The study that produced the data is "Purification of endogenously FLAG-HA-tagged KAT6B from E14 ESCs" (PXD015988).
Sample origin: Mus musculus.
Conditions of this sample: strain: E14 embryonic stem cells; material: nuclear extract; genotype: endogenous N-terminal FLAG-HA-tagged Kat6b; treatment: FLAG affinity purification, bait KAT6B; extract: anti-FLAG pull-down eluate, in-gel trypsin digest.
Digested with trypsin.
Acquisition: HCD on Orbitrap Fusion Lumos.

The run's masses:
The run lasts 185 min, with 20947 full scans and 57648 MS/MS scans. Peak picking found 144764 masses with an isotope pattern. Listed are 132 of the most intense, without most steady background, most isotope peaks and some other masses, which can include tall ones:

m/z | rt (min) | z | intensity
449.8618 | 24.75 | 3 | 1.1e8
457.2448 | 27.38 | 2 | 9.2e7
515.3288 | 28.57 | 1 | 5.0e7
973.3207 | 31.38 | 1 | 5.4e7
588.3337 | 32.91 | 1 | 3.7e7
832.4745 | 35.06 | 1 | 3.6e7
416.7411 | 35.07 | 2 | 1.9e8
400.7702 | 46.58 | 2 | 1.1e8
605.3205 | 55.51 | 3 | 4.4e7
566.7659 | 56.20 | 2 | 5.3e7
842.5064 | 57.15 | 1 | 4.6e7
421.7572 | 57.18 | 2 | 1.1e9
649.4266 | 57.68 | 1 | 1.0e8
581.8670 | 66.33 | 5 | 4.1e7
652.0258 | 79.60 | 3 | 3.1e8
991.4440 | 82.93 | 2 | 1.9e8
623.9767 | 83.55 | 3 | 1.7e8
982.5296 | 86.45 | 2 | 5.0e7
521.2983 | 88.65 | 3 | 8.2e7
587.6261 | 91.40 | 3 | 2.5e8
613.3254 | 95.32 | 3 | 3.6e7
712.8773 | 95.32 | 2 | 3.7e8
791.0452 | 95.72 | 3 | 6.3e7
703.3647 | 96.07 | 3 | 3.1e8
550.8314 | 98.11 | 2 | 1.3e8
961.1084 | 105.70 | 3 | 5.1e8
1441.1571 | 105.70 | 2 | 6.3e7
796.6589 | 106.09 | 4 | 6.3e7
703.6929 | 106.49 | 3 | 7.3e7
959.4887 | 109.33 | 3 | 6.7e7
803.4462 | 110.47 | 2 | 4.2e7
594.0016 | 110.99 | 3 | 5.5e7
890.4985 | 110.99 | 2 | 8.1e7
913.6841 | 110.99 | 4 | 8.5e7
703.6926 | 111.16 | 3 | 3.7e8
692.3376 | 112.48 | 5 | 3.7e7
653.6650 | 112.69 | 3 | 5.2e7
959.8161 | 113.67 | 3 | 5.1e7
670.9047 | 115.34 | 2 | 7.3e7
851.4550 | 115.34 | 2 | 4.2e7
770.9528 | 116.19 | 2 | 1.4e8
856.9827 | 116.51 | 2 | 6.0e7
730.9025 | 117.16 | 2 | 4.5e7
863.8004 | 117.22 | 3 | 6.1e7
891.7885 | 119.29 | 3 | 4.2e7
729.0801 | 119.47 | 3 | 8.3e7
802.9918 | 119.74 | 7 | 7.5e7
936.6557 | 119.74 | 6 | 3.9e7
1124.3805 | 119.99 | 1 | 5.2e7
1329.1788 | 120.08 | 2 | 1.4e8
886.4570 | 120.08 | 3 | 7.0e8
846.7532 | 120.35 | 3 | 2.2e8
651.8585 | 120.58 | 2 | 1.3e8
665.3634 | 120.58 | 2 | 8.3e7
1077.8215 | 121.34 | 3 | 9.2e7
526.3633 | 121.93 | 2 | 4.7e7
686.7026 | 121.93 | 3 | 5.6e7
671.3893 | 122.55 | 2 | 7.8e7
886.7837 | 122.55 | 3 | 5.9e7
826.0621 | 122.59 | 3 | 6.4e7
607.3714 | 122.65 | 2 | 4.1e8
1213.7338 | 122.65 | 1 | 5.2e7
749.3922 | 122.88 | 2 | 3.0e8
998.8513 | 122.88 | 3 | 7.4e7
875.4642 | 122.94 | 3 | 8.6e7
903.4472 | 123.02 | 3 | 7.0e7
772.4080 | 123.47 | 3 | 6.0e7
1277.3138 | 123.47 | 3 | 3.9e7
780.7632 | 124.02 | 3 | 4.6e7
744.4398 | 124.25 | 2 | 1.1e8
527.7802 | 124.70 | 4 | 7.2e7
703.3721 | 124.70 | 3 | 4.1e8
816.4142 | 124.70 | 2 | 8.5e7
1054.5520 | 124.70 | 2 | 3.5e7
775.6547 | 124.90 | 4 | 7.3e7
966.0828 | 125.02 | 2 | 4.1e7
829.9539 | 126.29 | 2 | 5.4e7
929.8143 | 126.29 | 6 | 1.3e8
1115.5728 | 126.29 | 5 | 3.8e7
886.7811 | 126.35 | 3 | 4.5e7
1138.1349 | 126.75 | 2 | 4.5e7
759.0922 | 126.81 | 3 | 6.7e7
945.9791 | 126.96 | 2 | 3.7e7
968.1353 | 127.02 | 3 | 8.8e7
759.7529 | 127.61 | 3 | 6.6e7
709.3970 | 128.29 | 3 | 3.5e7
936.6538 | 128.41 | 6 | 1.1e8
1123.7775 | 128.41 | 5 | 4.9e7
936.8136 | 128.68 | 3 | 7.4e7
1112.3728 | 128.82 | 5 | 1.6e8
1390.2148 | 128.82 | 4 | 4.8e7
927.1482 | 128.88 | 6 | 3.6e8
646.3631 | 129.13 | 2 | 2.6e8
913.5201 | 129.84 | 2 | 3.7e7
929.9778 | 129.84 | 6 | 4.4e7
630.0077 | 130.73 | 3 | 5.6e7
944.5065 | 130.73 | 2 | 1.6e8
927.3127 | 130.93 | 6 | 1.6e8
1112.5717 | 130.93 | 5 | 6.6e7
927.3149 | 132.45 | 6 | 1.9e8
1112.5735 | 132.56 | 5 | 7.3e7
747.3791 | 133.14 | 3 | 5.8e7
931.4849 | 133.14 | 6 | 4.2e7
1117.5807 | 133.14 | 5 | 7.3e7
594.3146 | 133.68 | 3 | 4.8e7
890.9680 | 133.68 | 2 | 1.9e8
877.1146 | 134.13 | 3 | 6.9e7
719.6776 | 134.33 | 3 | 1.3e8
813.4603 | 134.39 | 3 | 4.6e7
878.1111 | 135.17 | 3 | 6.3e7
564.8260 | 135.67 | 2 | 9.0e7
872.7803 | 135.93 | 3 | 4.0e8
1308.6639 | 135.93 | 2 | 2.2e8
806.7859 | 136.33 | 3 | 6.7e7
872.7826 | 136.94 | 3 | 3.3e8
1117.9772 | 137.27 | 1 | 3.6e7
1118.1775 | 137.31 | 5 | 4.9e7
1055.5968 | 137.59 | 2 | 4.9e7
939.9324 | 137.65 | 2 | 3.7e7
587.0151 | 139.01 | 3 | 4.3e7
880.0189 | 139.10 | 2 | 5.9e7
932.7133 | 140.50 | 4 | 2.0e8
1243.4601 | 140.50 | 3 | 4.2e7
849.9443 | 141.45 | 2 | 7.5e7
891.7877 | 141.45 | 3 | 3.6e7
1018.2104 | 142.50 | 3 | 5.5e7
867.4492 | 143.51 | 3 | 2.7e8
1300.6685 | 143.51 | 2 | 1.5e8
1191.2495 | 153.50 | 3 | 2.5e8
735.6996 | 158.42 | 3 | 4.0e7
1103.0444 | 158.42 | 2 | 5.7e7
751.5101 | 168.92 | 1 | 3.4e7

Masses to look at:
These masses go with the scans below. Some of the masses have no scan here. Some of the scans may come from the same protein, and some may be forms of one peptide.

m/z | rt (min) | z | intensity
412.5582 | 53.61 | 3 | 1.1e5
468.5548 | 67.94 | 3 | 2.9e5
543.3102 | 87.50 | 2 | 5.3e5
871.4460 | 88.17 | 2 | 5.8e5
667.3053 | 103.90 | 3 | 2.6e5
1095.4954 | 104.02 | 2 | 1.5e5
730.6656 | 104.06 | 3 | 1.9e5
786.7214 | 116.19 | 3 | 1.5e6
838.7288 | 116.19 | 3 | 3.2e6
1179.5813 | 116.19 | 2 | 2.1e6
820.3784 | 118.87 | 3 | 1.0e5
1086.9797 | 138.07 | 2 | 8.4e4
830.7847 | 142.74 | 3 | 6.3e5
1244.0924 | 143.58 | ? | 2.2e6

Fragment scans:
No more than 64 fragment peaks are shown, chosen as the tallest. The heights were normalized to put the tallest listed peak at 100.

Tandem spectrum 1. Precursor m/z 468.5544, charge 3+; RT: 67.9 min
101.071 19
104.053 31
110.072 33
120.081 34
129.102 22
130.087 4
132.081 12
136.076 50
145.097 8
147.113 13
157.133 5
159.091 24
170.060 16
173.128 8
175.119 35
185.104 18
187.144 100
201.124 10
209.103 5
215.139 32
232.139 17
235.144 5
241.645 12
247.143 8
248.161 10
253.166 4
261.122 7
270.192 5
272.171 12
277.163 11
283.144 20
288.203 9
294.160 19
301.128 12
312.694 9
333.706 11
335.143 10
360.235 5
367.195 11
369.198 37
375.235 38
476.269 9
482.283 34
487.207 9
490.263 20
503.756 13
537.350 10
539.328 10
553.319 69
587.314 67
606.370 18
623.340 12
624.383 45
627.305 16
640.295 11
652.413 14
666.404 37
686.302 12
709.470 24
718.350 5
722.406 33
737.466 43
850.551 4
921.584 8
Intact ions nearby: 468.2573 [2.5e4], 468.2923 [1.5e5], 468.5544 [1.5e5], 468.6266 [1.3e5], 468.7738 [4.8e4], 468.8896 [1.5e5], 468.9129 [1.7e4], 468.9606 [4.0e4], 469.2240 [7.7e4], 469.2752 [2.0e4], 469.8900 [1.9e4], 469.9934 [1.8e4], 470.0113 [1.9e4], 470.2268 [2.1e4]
Peaks accounted for:
175.119 → y1+ +R
288.203 → y2+ +L
375.235 → y3+ +S
490.263 → y4+ +D
587.314 → y5+ +P
294.160 → y5++
718.350 → y6+ +M
487.207 → b3+ +WYH
686.302 → b5+ +AQ
335.143 → b5-NH3++
101.071 → imm(Q)
104.053 → imm(M)
110.072 → imm(H)
136.076 → imm(Y)
159.091 → imm(W)
Peptide: WYHAQMPDSLR, 99%
Source protein: Protein ELYS (Ahctf1, Q8CJF7)
Probably co-isolated: LRPGISILALHGR (3+), giving y2+ 232.139, b2+ 270.192, y3+ 369.198, y4+ 482.283, b5+ 537.350, y5+ 553.319, b6+ 624.383, y6+ 666.404, b7+ 737.466, b8+ 850.551, b9+ 921.584

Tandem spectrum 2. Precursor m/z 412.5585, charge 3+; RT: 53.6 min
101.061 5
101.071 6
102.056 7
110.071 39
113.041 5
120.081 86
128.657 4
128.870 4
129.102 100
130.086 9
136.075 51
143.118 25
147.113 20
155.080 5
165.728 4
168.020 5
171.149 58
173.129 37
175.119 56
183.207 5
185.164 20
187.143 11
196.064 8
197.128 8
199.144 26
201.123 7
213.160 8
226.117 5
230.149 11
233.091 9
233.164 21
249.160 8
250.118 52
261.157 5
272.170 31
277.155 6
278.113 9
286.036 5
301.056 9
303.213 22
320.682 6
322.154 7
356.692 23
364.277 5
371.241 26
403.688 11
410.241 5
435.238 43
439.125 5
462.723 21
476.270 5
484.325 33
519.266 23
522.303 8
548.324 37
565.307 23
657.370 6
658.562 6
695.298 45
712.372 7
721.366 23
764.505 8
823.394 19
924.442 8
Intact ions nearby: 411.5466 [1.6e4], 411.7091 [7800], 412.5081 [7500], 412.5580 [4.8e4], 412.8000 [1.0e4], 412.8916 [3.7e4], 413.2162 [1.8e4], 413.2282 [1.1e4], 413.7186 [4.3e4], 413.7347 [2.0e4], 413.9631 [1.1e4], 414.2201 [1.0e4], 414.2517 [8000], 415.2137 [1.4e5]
Peaks accounted for:
175.119 → y1+ +R
695.298 → y5+
823.394 → y6+ +K
924.442 → y7+ +T
462.723 → y7++
519.266 → y8++ +L
199.144 → b2+ +VV
403.688 → y6-NH3++
171.149 → a2+
102.056 → imm(E)
120.081 → imm(F)
Peptide: VVLTKEEFDR, 99%
Source protein: Protein ELYS (Ahctf1, Q8CJF7)

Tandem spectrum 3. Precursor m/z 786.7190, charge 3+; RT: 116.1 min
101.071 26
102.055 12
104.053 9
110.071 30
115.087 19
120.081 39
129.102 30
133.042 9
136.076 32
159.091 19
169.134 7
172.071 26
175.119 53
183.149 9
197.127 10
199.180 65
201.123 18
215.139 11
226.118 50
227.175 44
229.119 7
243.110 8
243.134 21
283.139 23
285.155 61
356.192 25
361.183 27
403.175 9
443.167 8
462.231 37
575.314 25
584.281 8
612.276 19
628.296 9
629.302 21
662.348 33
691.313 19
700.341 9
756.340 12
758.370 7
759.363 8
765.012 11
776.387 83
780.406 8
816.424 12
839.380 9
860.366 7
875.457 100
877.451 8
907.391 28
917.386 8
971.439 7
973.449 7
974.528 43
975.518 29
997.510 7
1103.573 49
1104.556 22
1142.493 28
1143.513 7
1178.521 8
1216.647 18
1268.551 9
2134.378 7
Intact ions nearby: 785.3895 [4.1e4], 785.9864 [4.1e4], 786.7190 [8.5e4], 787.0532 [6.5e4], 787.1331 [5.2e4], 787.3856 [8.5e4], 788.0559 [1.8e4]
Peaks accounted for:
175.119 → y1+ +R
361.183 → y3+ +GE
462.231 → y4+ +T
575.314 → y5+ +L
662.348 → y6+ +S
776.387 → y7+ +N
875.457 → y8+ +V
974.528 → y9+ +V
1103.573 → y10+ +E
1216.647 → y11+ +L
172.071 → b2+ +NG
285.155 → b3+ +L
356.192 → b4+ +A
629.302 → b6+ +C[+57.0215]L
700.341 → b7+ +A
860.366 → b8+ +C[+57.0215]
917.386 → b9+ +G
1142.493 → b11+ +PQ
758.370 → y7-H2O+
759.363 → y7-NH3+
612.276 → b6-NH3+
197.127 → int LT-H2O
201.123 → int SL
215.139 → int LT
226.118 → int PQ
229.119 → int EV
243.134 → int LE
283.139 → int GPQ
443.167 → int C[+57.0215]GPQ
101.071 → imm(Q)
102.055 → imm(E)
133.042 → imm(C(cam))
Peptide: NGLAC[+57.0215]LAC[+57.0215]GPQLEVVNSLTGER, 99%
Source protein: Protein ELYS (Ahctf1, Q8CJF7)

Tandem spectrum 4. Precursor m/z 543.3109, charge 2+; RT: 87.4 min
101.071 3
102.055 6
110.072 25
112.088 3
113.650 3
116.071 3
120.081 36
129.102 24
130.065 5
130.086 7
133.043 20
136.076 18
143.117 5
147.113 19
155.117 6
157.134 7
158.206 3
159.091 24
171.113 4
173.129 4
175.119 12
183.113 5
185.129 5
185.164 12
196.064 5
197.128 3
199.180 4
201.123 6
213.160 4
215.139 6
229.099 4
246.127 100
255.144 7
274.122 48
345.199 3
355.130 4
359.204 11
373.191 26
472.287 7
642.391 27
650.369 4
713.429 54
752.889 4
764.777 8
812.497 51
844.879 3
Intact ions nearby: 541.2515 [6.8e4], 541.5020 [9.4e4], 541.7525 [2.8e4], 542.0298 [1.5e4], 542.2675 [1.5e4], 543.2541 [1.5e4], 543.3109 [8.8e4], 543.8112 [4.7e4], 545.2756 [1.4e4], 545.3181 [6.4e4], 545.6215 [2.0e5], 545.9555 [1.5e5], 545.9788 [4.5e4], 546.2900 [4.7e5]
Peaks accounted for:
175.119 → y1+ +R
359.204 → y3+ +SP
472.287 → y4+ +L
642.391 → y6+ +GL
713.429 → y7+ +A
812.497 → y8+ +V
274.122 → b2+ +C[+57.0215]L
373.191 → b3+ +V
255.144 → y2-NH3+
133.043 → a1+
246.127 → a2+
143.117 → int VA-CO
171.113 → int VA
173.129 → int LS-CO
183.113 → int LS-H2O
185.164 → int LV-CO
201.123 → int LS
213.160 → int LV
112.088 → imm(R-NH3)
Peptide: C[+57.0215]LVAGLLSPR, 99%
Source protein: Protein ELYS (Ahctf1, Q8CJF7)

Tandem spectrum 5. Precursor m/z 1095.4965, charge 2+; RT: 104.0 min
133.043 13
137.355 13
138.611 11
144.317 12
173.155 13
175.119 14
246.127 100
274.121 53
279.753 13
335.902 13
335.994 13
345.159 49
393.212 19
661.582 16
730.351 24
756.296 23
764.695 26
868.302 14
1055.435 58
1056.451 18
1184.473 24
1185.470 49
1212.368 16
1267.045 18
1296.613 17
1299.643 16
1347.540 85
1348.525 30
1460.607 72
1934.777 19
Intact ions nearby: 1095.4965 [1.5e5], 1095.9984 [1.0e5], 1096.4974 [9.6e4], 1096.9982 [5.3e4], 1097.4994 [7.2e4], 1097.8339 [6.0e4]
Peaks accounted for:
175.119 → y1+ +R
756.296 → y5+
1055.435 → y8+ +GLE
1184.473 → y9+ +E
1347.540 → y10+ +Y
1460.607 → y11+ +L
274.121 → b2+ +C[+57.0215]L
345.159 → b3+ +A
730.351 → b7+
868.302 → y6-NH3+
133.043 → a1+
246.127 → a2+
Peptide: C[+57.0215]LASGQILYEGLEYC[+57.0215]EER, 90%
Source protein: Protein ELYS (Ahctf1, Q8CJF7)

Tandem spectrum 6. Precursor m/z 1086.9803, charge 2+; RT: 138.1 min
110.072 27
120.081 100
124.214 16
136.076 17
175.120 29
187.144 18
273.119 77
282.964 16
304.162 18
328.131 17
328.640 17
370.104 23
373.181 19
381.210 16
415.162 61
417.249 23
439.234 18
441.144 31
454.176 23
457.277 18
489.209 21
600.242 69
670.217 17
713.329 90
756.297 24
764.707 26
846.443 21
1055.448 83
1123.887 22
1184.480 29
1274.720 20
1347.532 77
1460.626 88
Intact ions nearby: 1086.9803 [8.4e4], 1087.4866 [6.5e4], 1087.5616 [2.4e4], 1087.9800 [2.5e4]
Relative to scan 5, the neutral mass is about 17.03 Da lighter. Shared peaks include that scan's y1+, y5+, y8+, y9+, y10+ and y11+. Moved by the same mass: that scan's b3+ to 328.131, b7+ to 713.329.
Peaks accounted for:
175.120 → y1+ +R
304.162 → y2+ +E
756.297 → y5+ +YC[+57.0215]E
1055.448 → y8+ +GLE
1184.480 → y9+ +E
1347.532 → y10+ +Y
1460.626 → y11+ +L
328.131 → b3+ +C[+39.9949]LA
415.162 → b4+ +S
600.242 → b6+ +GQ
713.329 → b7+ +I
454.176 → b5-H2O+
273.119 → int SGQ
136.076 → imm(Y)
Peptide: C[+39.9949]LASGQILYEGLEYC[+57.0215]EER, 70%
Source protein: Protein ELYS (Ahctf1, Q8CJF7), if the peptide is right

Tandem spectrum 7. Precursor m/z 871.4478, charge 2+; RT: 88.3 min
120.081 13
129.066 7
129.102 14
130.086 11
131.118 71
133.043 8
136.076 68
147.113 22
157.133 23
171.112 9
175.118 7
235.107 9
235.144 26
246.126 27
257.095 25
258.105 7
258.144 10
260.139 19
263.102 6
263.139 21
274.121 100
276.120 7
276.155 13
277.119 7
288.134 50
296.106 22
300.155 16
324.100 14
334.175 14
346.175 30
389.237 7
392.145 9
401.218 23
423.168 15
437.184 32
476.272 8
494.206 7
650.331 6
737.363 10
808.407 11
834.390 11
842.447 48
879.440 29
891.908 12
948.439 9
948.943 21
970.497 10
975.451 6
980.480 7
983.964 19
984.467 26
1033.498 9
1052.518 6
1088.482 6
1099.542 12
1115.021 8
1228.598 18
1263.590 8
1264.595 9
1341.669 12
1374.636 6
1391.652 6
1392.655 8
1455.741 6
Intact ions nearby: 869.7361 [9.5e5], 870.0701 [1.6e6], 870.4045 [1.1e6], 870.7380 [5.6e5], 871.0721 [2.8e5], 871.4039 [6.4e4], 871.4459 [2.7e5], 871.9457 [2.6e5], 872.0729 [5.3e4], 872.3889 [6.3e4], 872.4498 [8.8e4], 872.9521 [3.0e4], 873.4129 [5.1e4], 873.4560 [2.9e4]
Peaks accounted for:
175.118 → y1+ +R
842.447 → y8+
970.497 → y9+ +Q
1099.542 → y10+ +E
1228.598 → y11+ +E
1341.669 → y12+ +I
288.134 → b2+ +TW
401.218 → b3+ +I
980.480 → b8-NH3+
260.139 → a2+
Peptide: TWIIEEQPNSAANLR, 99%
Source protein: Protein ELYS (Ahctf1, Q8CJF7)

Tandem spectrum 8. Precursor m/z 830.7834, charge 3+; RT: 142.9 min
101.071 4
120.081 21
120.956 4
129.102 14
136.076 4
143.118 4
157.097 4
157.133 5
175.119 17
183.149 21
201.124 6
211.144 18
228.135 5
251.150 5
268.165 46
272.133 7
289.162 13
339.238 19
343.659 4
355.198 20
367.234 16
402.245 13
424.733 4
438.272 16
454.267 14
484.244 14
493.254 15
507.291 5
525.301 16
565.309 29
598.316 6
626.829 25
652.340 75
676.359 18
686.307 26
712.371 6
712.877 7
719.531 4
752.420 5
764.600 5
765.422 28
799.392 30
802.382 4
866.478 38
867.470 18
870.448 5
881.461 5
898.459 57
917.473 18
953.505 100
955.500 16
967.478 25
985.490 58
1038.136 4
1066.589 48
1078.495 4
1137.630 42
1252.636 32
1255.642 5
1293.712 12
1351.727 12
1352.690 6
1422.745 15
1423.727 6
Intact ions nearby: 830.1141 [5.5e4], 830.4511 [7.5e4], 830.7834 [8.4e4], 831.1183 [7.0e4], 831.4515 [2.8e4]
Peaks accounted for:
175.119 → y1+ +R
289.162 → y2+ +N
402.245 → y3+ +I
565.309 → y4+ +Y
652.340 → y5+ +S
765.422 → y6+ +L
866.478 → y7+ +T
953.505 → y8+ +S
1066.589 → y9+ +I
1137.630 → y10+ +A
1293.712 → y12+ +GV
752.420 → y14++ +PL
251.150 → b2+ +HL
686.307 → b5+ +C[+57.0215]FQ
343.659 → b5++
799.392 → b6+ +L
898.459 → b7+ +V
985.490 → b8+ +S
493.254 → b8++
598.316 → b10++ +PL
1252.636 → b11+ +G
626.829 → b11++
1351.727 → b12+ +V
676.359 → b12++
1422.745 → b13+ +A
272.133 → y2-NH3+
424.733 → y7-H2O++
967.478 → b8-H2O+
484.244 → b8-H2O++
129.102 → int GV-CO
157.097 → int GV
183.149 → int PL-CO
201.124 → int IS
211.144 → int PL
228.135 → int IN
268.165 → int PLG
355.198 → int SPLG
367.234 → int PLGV
438.272 → int PLGVA
101.071 → imm(Q)
120.081 → imm(F)
136.076 → imm(Y)
Peptide: HLC[+57.0215]FQLVSPLGVAISTLSYINR picked at isotope +2, 99%
Source protein: Protein ELYS (Ahctf1, Q8CJF7)

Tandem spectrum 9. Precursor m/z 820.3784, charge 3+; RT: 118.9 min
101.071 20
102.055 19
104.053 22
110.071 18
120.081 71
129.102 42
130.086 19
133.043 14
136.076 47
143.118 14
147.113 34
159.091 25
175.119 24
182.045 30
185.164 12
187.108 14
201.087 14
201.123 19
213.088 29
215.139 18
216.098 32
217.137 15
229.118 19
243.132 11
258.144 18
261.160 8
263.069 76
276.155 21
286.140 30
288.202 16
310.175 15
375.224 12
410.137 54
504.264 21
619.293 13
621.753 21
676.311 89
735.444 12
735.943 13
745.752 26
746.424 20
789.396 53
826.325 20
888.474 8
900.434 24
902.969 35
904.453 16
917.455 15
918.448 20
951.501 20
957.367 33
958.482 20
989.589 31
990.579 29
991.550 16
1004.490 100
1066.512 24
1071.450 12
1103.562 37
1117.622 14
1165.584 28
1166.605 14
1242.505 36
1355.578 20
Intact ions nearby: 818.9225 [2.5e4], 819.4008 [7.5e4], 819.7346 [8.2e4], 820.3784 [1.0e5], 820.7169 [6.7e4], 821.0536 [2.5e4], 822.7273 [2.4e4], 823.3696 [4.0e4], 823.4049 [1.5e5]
Peaks accounted for:
147.113 → y1+ +K
276.155 → y2+ +E
375.224 → y3+ +V
504.264 → y4+ +E
619.293 → y5+ +D
676.311 → y6+ +G
789.396 → y7+ +L
917.455 → y8+ +Q
1004.490 → y9+ +S
1103.562 → y10+ +V
826.325 → b6+
957.367 → b7+ +M
1242.505 → b10+ +IDG
621.753 → b10++
1355.578 → b11+ +L
129.102 → y1-H2O+
130.086 → y1-NH3+
258.144 → y2-H2O+
900.434 → y8-NH3+
286.140 → int IDG
101.071 → imm(Q)
102.055 → imm(E)
104.053 → imm(M)
110.071 → imm(H)
133.043 → imm(C(cam))
159.091 → imm(W)
Peptide: WNHDC[+57.0215]LMIDGLVSQLGDEVEK picked at isotope +1, 99%
Source protein: Protein ELYS (Ahctf1, Q8CJF7)

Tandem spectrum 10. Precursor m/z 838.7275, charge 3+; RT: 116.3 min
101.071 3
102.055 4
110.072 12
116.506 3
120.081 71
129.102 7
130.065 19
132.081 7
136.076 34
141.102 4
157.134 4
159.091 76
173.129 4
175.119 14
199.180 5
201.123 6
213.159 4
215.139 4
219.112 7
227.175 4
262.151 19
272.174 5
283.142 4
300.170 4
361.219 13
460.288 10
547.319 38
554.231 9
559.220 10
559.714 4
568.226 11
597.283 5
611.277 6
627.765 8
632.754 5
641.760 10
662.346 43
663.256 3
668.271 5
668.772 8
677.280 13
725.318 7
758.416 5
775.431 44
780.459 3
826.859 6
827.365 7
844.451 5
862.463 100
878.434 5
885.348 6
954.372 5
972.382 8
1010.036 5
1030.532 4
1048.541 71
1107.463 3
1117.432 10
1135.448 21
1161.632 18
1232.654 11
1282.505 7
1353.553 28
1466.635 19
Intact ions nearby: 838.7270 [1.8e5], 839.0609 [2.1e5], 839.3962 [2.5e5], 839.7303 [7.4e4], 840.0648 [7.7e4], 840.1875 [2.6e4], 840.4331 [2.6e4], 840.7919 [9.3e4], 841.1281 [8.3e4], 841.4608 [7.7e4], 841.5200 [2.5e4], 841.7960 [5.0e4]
Peaks accounted for:
175.119 → y1+ +R
262.151 → y2+ +S
361.219 → y3+ +V
460.288 → y4+ +V
547.319 → y5+ +S
662.346 → y6+ +D
775.431 → y7+ +L
862.463 → y8+ +S
1048.541 → y9+ +W
1161.632 → y10+ +L
1232.654 → y11+ +A
611.277 → b6+
725.318 → b7+ +N
885.348 → b8+ +C[+57.0215]
972.382 → b9+ +S
1135.448 → b10+ +Y
568.226 → b10++
1282.505 → b11+ +F
641.760 → b11++
1353.553 → b12+ +A
677.280 → b12++
1466.635 → b13+ +L
826.859 → b14++ +W
844.451 → y8-H2O+
1030.532 → y9-H2O+
954.372 → b9-H2O+
1117.432 → b10-H2O+
559.220 → b10-H2O++
559.714 → b10-NH3++
632.754 → b11-H2O++
668.271 → b12-H2O++
668.772 → b12-NH3++
173.129 → int SL-CO
201.123 → int SL
219.112 → int FA
272.174 → int LW-CO
300.170 → int LW
102.055 → imm(E)
110.072 → imm(H)
120.081 → imm(F)
136.076 → imm(Y)
159.091 → imm(W)
827.365 → b14++ 13C
Peptide: SGESLHNC[+57.0215]SYFALWSLDSVVSR, 99%
Source protein: Protein ELYS (Ahctf1, Q8CJF7)

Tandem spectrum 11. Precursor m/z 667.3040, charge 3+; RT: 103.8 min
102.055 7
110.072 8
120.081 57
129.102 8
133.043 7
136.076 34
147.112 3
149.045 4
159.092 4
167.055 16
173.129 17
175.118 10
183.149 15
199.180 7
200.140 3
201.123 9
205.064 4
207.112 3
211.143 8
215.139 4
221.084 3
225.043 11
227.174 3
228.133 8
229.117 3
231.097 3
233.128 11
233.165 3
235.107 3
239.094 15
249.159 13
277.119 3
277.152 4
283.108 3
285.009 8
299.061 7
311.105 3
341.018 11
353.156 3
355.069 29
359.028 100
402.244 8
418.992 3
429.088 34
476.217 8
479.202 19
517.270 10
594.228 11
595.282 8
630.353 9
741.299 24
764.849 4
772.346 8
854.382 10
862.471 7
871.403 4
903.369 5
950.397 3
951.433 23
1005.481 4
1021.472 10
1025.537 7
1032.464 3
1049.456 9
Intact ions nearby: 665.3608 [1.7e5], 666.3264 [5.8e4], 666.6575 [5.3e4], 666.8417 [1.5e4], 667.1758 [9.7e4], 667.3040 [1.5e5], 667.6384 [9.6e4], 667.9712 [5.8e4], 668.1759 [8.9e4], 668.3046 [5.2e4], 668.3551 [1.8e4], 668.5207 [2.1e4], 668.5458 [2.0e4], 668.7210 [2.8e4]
Peaks accounted for:
175.118 → y1+ +R
479.202 → y4+ +GSC[+57.0215]
594.228 → y5+ +D
741.299 → y6+ +F
854.382 → y7+ +L
951.433 → y8+ +P
476.217 → y8++
871.403 → y14++
950.397 → b7+
1049.456 → b8+ +V
1032.464 → b8-NH3+
102.055 → a1+
231.097 → a2+
1021.472 → a8+
120.081 → imm(F)
133.043 → imm(C(cam))
Peptide: EEFDRLC[+57.0215]VPLFDGSC[+57.0215]R, 99%
Source protein: Protein ELYS (Ahctf1, Q8CJF7)

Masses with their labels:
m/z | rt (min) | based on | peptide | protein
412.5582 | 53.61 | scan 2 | VVLTKEEFDR | Ahctf1
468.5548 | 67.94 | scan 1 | WYHAQMPDSLR | Ahctf1
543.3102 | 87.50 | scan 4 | C[+57.0215]LVAGLLSPR | Ahctf1
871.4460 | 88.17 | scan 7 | TWIIEEQPNSAANLR | Ahctf1
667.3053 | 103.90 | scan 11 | EEFDRLC[+57.0215]VPLFDGSC[+57.0215]R | Ahctf1
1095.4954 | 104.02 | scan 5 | C[+57.0215]LASGQILYEGLEYC[+57.0215]EER | Ahctf1
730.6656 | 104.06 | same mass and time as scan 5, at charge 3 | C[+57.0215]LASGQILYEGLEYC[+57.0215]EER | Ahctf1
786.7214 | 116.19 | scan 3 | NGLAC[+57.0215]LAC[+57.0215]GPQLEVVNSLTGER | Ahctf1
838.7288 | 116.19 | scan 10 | SGESLHNC[+57.0215]SYFALWSLDSVVSR | Ahctf1
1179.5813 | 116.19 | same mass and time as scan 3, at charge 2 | NGLAC[+57.0215]LAC[+57.0215]GPQLEVVNSLTGER | Ahctf1
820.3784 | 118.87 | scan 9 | WNHDC[+57.0215]LMIDGLVSQLGDEVEK picked at isotope +1 | Ahctf1
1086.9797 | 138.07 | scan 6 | C[+39.9949]LASGQILYEGLEYC[+57.0215]EER (uncertain) | Ahctf1, if the peptide is right
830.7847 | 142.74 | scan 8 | HLC[+57.0215]FQLVSPLGVAISTLSYINR picked at isotope +2 | Ahctf1
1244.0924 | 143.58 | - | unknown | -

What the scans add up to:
- Scans 1, 2, 3, 4, 5, 7, 8, 9, 10 and 11: 10 peptides of Protein ELYS (Ahctf1, Q8CJF7). These scans cover residues 43-64, 210-231, 313-330, 407-439, 521-530, 567-581, 591-611 and 718-738 of its 2243 residues. Scan 6 may belong here too.